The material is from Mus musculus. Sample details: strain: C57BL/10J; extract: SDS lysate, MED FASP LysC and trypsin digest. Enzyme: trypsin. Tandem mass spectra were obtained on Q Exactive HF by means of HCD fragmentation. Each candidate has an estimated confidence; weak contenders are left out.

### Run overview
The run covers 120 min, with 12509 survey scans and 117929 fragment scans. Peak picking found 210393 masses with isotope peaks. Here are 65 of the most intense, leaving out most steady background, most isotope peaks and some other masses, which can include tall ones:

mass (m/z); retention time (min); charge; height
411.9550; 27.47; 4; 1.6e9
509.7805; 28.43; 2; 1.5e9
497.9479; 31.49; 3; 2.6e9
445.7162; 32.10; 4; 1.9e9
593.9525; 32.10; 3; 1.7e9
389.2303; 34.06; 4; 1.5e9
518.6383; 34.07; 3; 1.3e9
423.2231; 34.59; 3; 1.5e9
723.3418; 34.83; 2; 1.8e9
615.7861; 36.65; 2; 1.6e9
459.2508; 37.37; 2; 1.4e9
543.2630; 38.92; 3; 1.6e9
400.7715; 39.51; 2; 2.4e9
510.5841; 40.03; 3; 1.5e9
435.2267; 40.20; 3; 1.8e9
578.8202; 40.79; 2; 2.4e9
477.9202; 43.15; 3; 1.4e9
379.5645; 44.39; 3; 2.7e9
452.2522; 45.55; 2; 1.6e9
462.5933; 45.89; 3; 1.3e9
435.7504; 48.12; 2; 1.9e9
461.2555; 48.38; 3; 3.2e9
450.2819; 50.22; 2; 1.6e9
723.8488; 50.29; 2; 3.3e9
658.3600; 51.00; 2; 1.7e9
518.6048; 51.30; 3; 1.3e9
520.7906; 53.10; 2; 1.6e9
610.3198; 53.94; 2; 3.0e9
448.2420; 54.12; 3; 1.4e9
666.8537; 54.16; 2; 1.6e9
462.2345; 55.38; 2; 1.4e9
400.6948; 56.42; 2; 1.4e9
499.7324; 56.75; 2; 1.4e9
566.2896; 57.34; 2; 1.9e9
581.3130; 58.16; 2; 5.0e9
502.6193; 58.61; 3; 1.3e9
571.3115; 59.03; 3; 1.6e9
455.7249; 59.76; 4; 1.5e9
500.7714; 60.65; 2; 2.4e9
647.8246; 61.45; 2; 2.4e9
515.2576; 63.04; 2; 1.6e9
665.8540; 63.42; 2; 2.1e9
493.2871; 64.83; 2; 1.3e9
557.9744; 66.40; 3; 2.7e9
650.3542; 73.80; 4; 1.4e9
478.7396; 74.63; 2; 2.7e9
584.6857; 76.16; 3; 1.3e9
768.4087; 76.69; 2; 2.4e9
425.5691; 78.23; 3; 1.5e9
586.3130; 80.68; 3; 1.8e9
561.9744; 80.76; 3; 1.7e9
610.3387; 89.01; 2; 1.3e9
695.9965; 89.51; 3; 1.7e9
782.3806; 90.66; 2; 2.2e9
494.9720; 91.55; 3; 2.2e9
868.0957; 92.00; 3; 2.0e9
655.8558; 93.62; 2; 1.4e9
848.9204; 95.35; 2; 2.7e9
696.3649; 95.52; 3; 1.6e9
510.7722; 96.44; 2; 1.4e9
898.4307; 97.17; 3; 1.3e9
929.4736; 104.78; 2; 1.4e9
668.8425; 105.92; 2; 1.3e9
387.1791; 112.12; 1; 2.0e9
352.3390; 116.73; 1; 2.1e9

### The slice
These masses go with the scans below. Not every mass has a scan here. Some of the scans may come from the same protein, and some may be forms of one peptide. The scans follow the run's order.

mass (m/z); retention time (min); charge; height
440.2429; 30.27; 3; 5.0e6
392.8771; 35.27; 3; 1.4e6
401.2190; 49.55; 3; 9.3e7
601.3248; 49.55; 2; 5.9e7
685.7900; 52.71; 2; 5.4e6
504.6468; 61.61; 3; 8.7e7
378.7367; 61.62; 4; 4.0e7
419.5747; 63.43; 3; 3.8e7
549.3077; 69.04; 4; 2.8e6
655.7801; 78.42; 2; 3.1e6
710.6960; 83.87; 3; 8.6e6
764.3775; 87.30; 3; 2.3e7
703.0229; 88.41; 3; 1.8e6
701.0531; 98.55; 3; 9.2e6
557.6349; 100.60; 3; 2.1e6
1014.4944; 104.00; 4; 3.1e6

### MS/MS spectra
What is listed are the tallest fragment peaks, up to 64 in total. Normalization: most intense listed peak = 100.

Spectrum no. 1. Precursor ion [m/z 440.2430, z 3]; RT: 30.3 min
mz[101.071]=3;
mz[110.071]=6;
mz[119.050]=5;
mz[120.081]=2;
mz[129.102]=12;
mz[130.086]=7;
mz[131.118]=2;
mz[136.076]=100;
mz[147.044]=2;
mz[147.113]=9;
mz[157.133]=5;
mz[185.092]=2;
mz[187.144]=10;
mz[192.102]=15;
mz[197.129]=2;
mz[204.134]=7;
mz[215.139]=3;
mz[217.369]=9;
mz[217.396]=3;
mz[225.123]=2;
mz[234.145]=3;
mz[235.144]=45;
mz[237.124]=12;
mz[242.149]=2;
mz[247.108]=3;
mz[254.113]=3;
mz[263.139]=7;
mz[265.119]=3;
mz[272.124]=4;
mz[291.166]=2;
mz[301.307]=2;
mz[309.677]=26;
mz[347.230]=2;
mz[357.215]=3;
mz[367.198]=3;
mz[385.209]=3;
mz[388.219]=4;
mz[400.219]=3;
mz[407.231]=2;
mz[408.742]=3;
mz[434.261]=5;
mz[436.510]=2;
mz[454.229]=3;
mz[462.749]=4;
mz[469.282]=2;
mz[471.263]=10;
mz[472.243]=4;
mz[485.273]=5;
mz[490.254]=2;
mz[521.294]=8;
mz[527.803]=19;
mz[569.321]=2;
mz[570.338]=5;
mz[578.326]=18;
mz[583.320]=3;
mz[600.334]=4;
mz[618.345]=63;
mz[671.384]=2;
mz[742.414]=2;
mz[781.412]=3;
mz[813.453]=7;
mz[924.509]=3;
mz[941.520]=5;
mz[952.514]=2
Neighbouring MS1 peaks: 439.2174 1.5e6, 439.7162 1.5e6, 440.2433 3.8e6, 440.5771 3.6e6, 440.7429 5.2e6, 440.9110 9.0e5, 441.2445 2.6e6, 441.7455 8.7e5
Peaks accounted for:
imm. Q	101.071
y1-H2O	129.102
y1-NH3	130.086
imm. Y	136.076
y1	147.113
int. PS	185.092
int. TL-CO	187.144
int. TL-H2O	197.129
y2	204.134
int. TL	215.139
a2	237.124
int. LQ	242.149
b2-H2O	247.108
b2	265.119
y3	291.166
b6^2	367.198
y4	388.219
y8^2	407.231
y9-NH3^2	462.749
y9^2	471.263
y5	485.273
y10^2	527.803
y11-H2O^2	569.321
y11^2	578.326
y7	742.414
y8	813.453
y9	941.520
Suggested sequence: YTLQARTPPSGK (firm, 99%)
Probable second peptide in the scan: VYPSSLSK/2 at m/z 440.74, with y2 234.145, b2 263.139, y3 347.230, y4 434.261, y5 521.294, y6 618.345, y7 781.412

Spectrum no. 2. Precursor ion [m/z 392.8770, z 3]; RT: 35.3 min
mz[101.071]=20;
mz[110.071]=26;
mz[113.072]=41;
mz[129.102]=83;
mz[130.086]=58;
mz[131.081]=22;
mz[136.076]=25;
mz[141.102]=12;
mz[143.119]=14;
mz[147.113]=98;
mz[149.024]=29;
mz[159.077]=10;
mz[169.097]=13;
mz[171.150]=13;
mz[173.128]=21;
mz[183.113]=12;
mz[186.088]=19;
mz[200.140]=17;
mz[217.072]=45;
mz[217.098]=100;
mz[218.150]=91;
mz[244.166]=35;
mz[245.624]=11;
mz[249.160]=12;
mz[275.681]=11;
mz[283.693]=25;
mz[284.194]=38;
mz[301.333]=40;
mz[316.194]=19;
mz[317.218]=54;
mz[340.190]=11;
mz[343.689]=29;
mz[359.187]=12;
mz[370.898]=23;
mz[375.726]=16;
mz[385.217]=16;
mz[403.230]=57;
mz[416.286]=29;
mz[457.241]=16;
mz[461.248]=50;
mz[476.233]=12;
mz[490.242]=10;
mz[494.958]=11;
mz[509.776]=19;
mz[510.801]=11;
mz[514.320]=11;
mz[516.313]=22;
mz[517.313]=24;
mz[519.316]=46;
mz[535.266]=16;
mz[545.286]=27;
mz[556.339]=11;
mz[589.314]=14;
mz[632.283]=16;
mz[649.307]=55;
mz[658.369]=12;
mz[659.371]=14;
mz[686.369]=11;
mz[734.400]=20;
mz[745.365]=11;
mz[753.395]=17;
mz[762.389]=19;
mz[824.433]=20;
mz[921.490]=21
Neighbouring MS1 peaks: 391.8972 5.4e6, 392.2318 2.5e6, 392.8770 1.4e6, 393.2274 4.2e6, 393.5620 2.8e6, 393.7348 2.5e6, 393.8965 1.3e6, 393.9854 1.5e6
Peaks accounted for:
y1-H2O	129.102
y1-NH3	130.086
a2	131.081
imm. Y	136.076
y1	147.113
b2	159.077
y7^2	461.248
y8^2	509.776
y5	753.395
y6	824.433
y7	921.490
Suggested sequence: ASPPATYRWK (firm, 99%)
Probable second peptide in the scan: M[Oxidation]LRQILGQAK/3 at m/z 391.90, with y2 218.150, y4 403.230, y5 516.313, b4 545.286, b5 658.369

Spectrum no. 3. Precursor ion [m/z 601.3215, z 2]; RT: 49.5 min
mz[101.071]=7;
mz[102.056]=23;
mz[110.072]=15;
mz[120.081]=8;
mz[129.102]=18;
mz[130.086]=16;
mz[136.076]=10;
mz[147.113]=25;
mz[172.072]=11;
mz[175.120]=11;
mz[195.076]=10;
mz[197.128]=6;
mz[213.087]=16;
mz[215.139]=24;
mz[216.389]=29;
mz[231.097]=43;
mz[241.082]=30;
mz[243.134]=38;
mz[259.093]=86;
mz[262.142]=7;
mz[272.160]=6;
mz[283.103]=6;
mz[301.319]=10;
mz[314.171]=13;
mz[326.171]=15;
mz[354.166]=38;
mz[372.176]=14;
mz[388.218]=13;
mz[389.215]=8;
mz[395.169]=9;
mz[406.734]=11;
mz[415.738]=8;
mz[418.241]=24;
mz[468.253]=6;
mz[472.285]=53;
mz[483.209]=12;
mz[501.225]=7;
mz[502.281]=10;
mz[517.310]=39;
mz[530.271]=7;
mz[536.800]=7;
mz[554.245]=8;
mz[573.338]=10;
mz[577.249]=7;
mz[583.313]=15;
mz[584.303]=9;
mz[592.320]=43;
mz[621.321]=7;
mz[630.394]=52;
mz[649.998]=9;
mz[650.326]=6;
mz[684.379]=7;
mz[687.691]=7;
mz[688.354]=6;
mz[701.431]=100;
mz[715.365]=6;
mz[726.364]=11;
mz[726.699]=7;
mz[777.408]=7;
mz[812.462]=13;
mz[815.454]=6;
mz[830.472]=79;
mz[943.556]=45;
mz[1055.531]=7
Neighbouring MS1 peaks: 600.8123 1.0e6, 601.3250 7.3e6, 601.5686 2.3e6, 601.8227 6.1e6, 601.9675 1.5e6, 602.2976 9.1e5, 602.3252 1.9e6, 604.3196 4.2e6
Peaks accounted for:
a1	102.056
y1-H2O	129.102
y1-NH3	130.086
y1	147.113
int. EL-CO	215.139
a2	231.097
b2-H2O	241.082
int. EL	243.134
b2	259.093
y2	262.142
int. LEA	314.171
b3-H2O	354.166
b3	372.176
y7-H2O^2	406.734
y7^2	415.738
y3	418.241
y8^2	472.285
b4-H2O	483.209
b4	501.225
y4	517.310
y9^2	536.800
b5-H2O	554.245
p-H2O^2	592.320
y5	630.394
y6	701.431
y7-H2O	812.462
y7	830.472
y8	943.556
b9	1055.531
Suggested sequence: EELEALVRDK (good, 90%)

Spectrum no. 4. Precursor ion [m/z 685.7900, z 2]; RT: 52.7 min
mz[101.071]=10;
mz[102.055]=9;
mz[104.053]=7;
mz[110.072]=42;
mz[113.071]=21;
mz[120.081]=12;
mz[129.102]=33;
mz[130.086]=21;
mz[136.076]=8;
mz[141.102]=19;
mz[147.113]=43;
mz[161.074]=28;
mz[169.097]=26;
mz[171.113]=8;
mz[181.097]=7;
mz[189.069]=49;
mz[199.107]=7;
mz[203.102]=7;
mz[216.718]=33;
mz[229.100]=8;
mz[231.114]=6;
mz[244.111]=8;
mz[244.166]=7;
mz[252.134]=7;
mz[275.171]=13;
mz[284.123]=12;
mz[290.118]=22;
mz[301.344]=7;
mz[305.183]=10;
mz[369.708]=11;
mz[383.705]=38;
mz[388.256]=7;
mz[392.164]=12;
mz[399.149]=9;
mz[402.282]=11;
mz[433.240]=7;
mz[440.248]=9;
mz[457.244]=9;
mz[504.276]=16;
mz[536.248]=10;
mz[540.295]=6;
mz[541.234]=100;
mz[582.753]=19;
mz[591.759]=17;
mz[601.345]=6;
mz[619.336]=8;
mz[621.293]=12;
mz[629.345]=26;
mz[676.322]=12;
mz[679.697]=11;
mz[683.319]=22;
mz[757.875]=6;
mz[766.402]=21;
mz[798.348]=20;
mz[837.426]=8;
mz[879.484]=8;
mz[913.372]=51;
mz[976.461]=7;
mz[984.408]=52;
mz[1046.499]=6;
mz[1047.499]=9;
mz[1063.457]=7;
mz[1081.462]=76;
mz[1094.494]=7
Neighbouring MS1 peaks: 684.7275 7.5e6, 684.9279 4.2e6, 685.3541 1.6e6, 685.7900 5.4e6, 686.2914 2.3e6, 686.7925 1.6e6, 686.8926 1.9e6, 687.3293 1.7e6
Peaks accounted for:
imm. Q	101.071
imm. M	104.053
imm. F	120.081
y1-H2O	129.102
y1-NH3	130.086
int. PA-CO	141.102
y1	147.113
a2	161.074
int. PA	169.097
int. TP-CO	171.113
int. TP-H2O	181.097
b2	189.069
int. TP	199.107
int. PAD	284.123
b3	290.118
y3	305.183
int. PADD	399.149
y4	433.240
y5	536.248
y10^2	541.234
y11-H2O^2	582.753
y11^2	591.759
y6	683.319
y7	798.348
y8	913.372
y9	984.408
y10-H2O	1063.457
y10	1081.462
Suggested sequence: GMTPADDFCQGTK (firm, 99%)

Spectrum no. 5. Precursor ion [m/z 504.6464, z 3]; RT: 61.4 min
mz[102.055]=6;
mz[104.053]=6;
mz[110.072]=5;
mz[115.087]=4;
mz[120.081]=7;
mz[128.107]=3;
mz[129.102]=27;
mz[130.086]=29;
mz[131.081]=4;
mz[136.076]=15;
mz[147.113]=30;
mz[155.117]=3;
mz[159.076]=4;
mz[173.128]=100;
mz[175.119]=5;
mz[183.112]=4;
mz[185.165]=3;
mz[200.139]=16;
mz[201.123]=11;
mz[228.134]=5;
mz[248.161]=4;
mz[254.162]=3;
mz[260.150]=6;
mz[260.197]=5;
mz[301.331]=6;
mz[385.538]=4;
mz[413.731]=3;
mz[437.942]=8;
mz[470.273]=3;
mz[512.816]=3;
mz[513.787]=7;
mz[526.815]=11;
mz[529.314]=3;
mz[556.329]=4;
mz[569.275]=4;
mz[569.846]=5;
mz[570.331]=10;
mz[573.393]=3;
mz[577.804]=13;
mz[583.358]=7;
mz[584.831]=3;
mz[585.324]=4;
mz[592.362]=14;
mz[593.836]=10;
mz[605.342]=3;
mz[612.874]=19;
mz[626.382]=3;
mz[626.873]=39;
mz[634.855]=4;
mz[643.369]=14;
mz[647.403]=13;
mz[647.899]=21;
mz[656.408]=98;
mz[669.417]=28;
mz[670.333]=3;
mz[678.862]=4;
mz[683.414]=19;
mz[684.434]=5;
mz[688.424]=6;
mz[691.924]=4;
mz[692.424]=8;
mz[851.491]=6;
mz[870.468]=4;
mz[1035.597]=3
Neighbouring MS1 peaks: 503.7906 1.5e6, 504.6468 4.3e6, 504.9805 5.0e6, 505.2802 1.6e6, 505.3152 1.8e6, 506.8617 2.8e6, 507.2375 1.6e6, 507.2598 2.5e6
Peaks accounted for:
y1-H2O	129.102
y1-NH3	130.086
y1	147.113
a2	173.128
b2-H2O	183.112
b2	201.123
int. PR	254.162
y2	260.197
y11^3	437.942
b9^2	513.787
b10^2	570.331
b11^2	626.873
y11-H2O^2	647.403
y11-NH3^2	647.899
y11^2	656.408
b12^2	683.414
b8	870.468
Suggested sequence: SIPRITSDRLLIK (firm, 99%)

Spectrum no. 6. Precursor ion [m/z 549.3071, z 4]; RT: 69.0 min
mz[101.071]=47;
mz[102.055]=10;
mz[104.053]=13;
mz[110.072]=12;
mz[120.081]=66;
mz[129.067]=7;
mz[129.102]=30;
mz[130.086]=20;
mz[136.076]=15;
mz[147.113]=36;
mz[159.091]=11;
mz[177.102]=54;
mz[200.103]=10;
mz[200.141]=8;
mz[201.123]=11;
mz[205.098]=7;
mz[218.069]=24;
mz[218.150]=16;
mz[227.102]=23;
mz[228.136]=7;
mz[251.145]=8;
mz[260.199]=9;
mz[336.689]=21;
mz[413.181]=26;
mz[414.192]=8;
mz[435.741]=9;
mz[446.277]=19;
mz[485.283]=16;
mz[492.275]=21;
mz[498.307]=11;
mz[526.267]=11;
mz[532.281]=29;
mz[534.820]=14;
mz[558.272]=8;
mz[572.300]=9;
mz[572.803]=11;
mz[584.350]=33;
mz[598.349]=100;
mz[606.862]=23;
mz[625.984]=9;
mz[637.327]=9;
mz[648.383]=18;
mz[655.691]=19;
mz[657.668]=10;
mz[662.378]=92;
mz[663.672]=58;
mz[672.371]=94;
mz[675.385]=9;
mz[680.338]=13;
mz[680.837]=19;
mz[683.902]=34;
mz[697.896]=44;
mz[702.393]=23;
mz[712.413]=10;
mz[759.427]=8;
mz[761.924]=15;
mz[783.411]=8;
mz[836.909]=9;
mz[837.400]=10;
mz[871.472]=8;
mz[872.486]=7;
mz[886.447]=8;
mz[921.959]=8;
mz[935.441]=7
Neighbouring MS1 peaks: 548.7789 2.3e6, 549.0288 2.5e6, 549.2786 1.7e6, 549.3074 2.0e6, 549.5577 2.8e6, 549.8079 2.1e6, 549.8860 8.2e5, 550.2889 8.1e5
Peaks accounted for:
imm. Q	101.071
imm. E	102.055
y1-H2O	129.102
y1-NH3	130.086
y1	147.113
imm. W	159.091
y2	260.199
y5^2	336.689
b4-NH3	413.181
y3	446.277
b9^2	492.275
int. PEWL	526.267
b11^2	598.349
b12^2	662.378
y5	672.371
b13^2	697.896
b14^2	761.924
y6-NH3	783.411
y7	871.472
Suggested sequence: GRDTVQGRIIVQAQPEWLK (good, 90%)

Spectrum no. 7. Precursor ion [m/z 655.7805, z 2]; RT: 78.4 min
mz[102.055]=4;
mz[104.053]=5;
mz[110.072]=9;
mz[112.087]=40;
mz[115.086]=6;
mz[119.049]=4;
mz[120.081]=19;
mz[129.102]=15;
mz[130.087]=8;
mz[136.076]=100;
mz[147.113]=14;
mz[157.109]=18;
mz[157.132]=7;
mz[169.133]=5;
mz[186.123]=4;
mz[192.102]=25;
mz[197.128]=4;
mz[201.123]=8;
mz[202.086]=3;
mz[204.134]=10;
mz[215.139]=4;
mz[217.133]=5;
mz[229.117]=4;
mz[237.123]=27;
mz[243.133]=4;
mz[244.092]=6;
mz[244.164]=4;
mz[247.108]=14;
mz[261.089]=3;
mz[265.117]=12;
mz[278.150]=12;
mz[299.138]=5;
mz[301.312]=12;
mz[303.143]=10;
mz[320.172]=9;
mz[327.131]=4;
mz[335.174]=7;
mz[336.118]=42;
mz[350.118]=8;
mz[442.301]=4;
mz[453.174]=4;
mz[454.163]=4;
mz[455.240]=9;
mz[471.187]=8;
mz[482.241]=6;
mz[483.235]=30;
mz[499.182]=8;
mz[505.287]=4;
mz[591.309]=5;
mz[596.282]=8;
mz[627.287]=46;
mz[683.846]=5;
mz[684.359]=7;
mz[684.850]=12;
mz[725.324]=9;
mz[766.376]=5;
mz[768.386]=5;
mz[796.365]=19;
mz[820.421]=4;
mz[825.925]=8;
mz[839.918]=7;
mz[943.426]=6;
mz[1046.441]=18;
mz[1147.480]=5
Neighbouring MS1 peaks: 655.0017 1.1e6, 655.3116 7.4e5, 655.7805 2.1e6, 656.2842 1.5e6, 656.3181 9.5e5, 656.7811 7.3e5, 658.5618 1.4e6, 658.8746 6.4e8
Peaks accounted for:
imm. E	102.055
imm. M	104.053
imm. F	120.081
y1-H2O	129.102
y1-NH3	130.087
imm. Y	136.076
y1	147.113
y2-H2O	186.123
y2	204.134
a2	237.123
b2-H2O	247.108
b2	265.117
y3	335.174
b3-H2O	350.118
y4	482.241
y5	596.282
y6	725.324
y7	796.365
y8	943.426
y9	1046.441
y10	1147.480
Suggested sequence: YTCFAENFMGK (firm, 99%)

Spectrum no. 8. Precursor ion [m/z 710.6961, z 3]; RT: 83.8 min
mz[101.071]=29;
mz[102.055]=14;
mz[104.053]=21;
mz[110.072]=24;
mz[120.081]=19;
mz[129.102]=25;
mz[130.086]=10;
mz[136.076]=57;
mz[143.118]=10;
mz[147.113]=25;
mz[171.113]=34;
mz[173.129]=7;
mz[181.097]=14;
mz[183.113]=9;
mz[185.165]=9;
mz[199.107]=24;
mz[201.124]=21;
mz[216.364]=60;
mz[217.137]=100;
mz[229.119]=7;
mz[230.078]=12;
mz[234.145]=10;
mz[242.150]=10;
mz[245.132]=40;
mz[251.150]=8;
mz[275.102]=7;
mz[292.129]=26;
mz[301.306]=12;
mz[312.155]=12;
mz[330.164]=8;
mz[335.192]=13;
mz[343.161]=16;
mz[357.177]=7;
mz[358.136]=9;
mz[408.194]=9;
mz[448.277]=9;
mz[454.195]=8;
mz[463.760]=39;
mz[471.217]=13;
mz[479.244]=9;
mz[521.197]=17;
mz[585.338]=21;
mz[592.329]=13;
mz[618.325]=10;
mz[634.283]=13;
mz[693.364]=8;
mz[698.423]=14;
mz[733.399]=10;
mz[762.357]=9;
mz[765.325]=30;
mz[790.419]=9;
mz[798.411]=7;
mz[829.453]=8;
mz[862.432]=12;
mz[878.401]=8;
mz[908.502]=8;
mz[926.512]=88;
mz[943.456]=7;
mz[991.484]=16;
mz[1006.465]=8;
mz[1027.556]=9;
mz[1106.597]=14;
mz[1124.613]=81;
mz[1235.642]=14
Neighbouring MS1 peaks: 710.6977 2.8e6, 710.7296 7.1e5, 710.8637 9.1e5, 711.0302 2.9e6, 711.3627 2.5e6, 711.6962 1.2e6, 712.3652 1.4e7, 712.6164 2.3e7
Peaks accounted for:
imm. Q	101.071
imm. M	104.053
imm. H	110.072
y1-H2O	129.102
y1-NH3	130.086
imm. Y	136.076
y1	147.113
int. PT-CO	171.113
int. PT-H2O	181.097
int. PT	199.107
int. DL-CO	201.124
a2	217.137
int. DL	229.119
int. ND	230.078
y2	234.145
int. LQ	242.150
b2	245.132
int. LH	251.150
int. YQ	292.129
y3	335.192
int. NDL	343.161
int. DLQ	357.177
int. QND	358.136
b3	408.194
y4	448.277
y8^2	463.760
int. QNDL	471.217
int. PMLH	479.244
int. YQND	521.197
y5	585.338
int. PMLHL	592.329
y11-NH3^2	618.325
y6	698.423
b6	765.325
y7	829.453
b7	878.401
y8-H2O	908.502
y8	926.512
b8	1006.465
y9	1027.556
y10-H2O	1106.597
y10	1124.613
y11-NH3	1235.642
Suggested sequence: MLYQNDLQPTPMLHLTSK (firm, 99%)

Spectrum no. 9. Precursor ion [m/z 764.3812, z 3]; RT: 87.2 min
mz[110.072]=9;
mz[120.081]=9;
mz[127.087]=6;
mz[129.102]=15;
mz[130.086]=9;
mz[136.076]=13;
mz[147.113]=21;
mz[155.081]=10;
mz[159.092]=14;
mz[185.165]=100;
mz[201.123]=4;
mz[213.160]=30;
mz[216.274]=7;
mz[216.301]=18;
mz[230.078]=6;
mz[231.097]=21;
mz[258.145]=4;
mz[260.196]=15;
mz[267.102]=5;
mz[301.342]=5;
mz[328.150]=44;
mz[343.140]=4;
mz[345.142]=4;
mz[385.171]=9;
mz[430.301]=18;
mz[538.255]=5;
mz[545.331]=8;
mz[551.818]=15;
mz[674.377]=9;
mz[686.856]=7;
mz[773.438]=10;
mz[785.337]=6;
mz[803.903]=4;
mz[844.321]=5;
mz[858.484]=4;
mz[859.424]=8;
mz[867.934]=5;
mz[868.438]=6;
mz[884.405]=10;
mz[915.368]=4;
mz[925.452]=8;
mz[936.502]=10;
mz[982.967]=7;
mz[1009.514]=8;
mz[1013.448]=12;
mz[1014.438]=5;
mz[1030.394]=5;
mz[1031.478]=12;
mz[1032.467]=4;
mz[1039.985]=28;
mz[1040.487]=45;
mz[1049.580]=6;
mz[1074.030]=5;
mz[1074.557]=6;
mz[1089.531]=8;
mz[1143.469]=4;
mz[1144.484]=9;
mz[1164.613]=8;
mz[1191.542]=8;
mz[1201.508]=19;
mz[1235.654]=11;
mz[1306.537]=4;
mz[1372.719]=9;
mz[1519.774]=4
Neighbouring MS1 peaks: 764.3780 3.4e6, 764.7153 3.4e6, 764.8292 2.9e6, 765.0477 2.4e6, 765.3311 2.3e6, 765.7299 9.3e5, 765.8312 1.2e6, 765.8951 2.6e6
Peaks accounted for:
imm. H	110.072
imm. F	120.081
y1-H2O	129.102
y1-NH3	130.086
imm. Y	136.076
y1	147.113
a2	185.165
b2	213.160
int. ND	230.078
y2	260.196
y4	430.301
y5	545.331
y6	674.377
y12^2	686.856
y7	773.438
y14^2	803.903
y15-NH3^2	859.424
y15^2	867.934
y15^2 13C	868.438
y16^2	925.452
y8	936.502
y17^2	982.967
y18-NH3^2	1031.478
y18^2	1039.985
y18^2 13C	1040.487
y9	1049.580
y19^2	1089.531
y10	1164.613
y11	1235.654
y12	1372.719
y13	1519.774
Suggested sequence: IVNDDQSFHADLYVEDGLIK (firm, 99%)

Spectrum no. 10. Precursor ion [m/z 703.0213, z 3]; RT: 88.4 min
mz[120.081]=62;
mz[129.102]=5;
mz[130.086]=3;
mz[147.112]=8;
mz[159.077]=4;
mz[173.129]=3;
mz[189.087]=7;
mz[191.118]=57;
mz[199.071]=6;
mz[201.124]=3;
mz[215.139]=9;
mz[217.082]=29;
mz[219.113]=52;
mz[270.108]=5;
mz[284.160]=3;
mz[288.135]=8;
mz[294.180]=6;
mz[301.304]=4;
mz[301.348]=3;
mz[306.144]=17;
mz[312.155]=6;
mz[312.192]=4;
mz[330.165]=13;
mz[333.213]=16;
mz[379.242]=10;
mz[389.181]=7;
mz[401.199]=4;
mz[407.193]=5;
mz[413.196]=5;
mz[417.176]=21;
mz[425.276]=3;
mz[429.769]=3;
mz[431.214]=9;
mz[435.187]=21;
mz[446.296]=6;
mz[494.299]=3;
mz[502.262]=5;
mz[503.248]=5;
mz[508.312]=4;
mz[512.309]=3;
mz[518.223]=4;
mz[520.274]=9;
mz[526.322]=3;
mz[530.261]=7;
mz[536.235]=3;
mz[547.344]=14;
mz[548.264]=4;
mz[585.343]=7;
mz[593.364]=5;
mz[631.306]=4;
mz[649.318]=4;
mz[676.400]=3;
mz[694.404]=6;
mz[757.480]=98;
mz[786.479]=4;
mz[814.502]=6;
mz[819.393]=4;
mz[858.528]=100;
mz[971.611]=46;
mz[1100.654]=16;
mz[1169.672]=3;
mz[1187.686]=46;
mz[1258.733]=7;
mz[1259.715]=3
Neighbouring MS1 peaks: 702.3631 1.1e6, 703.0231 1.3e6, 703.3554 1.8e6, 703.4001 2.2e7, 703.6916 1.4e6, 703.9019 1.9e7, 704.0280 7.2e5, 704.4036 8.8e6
Peaks accounted for:
y1-H2O	129.102
y1-NH3	130.086
y1	147.112
y3	333.213
y8	786.479
Suggested sequence: AQDAGVYQCLASNPVGTVVSK (tentative, 45%) / QEEFDIANNGSSQANKLIK isolated at M+1 (speculative, 5%)
The fragments do not clearly separate these candidates.

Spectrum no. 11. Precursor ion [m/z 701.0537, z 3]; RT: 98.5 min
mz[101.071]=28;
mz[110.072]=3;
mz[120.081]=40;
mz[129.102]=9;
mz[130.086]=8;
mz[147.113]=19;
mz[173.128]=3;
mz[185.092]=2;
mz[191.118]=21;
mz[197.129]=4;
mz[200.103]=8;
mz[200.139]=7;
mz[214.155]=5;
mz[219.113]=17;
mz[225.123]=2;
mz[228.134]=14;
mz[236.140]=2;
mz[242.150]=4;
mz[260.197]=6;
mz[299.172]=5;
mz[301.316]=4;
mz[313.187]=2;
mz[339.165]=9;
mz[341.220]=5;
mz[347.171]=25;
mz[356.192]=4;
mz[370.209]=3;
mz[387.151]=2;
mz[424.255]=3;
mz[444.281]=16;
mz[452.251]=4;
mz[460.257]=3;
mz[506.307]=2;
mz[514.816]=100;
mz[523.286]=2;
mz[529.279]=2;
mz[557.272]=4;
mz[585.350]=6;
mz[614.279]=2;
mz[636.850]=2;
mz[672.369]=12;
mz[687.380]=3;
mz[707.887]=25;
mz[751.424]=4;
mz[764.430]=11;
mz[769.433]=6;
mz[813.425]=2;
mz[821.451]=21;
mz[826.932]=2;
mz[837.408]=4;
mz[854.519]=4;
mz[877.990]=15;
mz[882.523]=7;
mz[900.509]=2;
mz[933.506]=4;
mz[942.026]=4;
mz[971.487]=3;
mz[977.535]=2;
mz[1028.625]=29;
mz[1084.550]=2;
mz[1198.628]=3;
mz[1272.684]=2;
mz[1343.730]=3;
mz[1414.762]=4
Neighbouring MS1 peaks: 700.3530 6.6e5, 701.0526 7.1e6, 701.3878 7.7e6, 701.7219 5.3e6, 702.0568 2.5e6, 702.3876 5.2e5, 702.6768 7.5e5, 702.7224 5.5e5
Peaks accounted for:
imm. Q	101.071
imm. F	120.081
y1-H2O	129.102
y1-NH3	130.086
y1	147.113
int. PS	185.092
a2	191.118
int. AQ	200.103
int. LN-CO	200.139
int. QL-CO	214.155
b2	219.113
int. LN	228.134
int. QL	242.150
y2	260.197
int. NLA	299.172
int. AQL	313.187
int. LNL	341.220
b3	347.171
int. QLN	356.192
int. NLAA	370.209
int. AAED	387.151
y4	444.281
b4	460.257
y9-NH3^2	506.307
y9^2	514.816
b5-NH3	557.272
int. PRLFA	585.350
y11^2	636.850
y12^2	672.369
b6	687.380
y13^2	707.887
y14^2	764.430
y15^2	821.451
y16^2	877.990
y17-NH3^2	933.506
y17^2	942.026
y18^2	977.535
y9	1028.625
y11	1272.684
y12	1343.730
y13	1414.762
Suggested sequence: FAQLNLAAEDPRLFAPSIK (firm, 99%)

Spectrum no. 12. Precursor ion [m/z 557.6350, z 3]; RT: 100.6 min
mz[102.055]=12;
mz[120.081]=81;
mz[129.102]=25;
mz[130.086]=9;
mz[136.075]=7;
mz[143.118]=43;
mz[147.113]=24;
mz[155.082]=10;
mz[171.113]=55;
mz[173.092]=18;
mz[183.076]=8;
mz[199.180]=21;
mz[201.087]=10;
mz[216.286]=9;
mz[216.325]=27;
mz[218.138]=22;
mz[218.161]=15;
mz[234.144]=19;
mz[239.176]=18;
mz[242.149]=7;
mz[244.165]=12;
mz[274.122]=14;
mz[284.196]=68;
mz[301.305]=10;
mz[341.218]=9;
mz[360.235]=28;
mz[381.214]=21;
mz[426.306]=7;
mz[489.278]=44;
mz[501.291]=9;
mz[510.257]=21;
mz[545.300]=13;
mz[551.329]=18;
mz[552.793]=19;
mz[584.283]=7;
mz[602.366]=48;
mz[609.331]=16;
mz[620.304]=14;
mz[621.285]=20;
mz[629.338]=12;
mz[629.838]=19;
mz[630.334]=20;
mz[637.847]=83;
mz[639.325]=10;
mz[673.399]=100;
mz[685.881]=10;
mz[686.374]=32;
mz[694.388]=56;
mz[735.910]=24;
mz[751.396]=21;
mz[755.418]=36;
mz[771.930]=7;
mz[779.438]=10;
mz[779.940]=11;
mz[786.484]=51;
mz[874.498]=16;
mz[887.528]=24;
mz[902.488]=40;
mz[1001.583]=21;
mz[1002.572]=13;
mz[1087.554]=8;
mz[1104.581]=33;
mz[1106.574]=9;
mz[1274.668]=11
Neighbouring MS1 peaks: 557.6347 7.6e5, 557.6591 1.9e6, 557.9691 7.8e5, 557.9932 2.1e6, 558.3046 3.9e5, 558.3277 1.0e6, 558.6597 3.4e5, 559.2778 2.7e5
Peaks accounted for:
a1	102.055
imm. F	120.081
y1-H2O	129.102
y1-NH3	130.086
y1	147.113
a2	173.092
b2-H2O	183.076
b2	201.087
y2	234.144
y3	381.214
y4	510.257
b5-H2O	551.329
y5-H2O	620.304
y5-NH3	621.285
y10^2	629.838
y11^2	686.374
y12^2	735.910
y6	751.396
b7-H2O	755.418
b8-H2O	902.488
Suggested sequence: EAVLRFGFLQEFSK (firm, 99%)
Probable second peptide in the scan: LGILGLCNTLAIEGRK/3 at m/z 557.66, with b2 171.113, b3 284.196, y3 360.235, y4 489.278, y5 602.366, y6 673.399, y7 786.484, y8 887.528, y10 1104.581

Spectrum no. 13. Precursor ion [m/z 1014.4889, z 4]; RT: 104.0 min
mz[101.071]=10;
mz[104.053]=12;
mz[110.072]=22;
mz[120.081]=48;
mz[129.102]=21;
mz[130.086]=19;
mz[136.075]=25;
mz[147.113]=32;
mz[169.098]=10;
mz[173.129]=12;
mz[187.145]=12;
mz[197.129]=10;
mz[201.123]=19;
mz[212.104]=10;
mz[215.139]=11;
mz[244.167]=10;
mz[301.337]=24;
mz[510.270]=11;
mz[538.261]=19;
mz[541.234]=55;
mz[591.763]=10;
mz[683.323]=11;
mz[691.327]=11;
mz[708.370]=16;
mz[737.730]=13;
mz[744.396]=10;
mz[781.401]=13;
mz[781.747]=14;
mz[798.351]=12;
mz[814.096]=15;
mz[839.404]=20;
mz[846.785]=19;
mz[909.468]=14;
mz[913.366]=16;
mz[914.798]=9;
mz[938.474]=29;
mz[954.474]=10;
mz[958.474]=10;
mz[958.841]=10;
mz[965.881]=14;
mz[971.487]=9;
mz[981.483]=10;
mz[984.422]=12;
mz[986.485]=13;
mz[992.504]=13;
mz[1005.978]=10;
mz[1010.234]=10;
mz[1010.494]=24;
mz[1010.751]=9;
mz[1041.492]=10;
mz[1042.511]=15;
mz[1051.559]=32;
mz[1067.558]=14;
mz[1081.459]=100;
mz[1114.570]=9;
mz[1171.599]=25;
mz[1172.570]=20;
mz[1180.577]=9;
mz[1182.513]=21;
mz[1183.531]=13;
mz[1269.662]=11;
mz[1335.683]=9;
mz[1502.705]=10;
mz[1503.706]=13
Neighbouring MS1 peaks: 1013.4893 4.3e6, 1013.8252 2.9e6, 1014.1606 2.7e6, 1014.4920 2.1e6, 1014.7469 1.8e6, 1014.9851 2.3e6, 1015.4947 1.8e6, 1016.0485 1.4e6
Relative to scan 4, the neutral mass is about 2684.36 Da heavier. Shared peaks include that scan's y1, y6, y7, y8, y9, y10, y10^2 and y11^2.
Peaks accounted for:
imm. Q	101.071
imm. M	104.053
imm. H	110.072
imm. F	120.081
y1-H2O	129.102
y1-NH3	130.086
y1	147.113
int. PA	169.098
a2	187.145
b2-H2O	197.129
int. PGG	212.104
b2	215.139
a5	510.270
b5	538.261
y10^2	541.234
y11^2	591.763
y6	683.323
b7	708.370
b21^3	737.730
b22^3	781.401
y7	798.351
b8	839.404
b24^3	846.785
y8	913.366
b26^3	914.798
b9	938.474
b27^3	958.474
y9	984.422
p-NH3^4	1010.234
p-NH3^4 13C	1010.494
p-NH3^4 13C2	1010.751
b10	1051.559
y10	1081.459
b22^2	1171.599
y11	1182.513
b24^2	1269.662
y28^2	1502.705
Suggested sequence: TIDAHGLMVLPGGVDVHTRLQMPVM[Oxidation]GMTPADDFCQGTK (tentative, 55%) / TIDAHGLMVLPGGVDVHTRLQMPVMGM[Oxidation]TPADDFCQGTK (speculative, 30%)
Same sequence; the site is what is uncertain.

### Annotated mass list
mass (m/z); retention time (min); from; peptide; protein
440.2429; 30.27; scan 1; YTLQARTPPSGK; Cntn2
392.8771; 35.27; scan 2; ASPPATYRWK; Cntn2
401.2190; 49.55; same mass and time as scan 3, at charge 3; EELEALVRDK; Dpysl4
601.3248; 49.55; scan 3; EELEALVRDK; Dpysl4
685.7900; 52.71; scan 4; GMTPADDFCQGTK; Dpysl4
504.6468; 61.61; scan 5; SIPRITSDRLLIK; Dpysl4
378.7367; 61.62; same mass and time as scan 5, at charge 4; SIPRITSDRLLIK; Dpysl4
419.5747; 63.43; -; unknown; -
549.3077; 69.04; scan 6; GRDTVQGRIIVQAQPEWLK; Cntn2
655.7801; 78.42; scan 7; YTCFAENFMGK; Cntn2
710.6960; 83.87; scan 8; MLYQNDLQPTPMLHLTSK; Cntn2
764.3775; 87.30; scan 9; IVNDDQSFHADLYVEDGLIK; Dpysl4
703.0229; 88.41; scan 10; AQDAGVYQCLASNPVGTVVSK (only a guess); Cntn2, if the peptide is right
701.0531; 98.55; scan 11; FAQLNLAAEDPRLFAPSIK; Cntn2
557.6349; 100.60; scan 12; EAVLRFGFLQEFSK; Cntn2
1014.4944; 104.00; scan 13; TIDAHGLMVLPGGVDVHTRLQMPVM[Oxidation]GMTPADDFCQGTK (site uncertain); Dpysl4

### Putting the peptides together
- Scans 1, 2, 6, 7, 8, 11 and 12: 7 peptides of Contactin-2 (Cntn2, Q61330). These scans cover residues 67-76, 126-139, 226-244, 315-333, 488-498, 643-654 and 951-968 of its 1040 residues. Scan 10 may belong here too.
- Scans 3, 4, 5, 9 and 13: 5 peptides of Dihydropyrimidinase-related protein 4 (Dpysl4, O35098). These scans cover residues 8-20, 24-43, 57-94 and 150-159 of its 572 residues.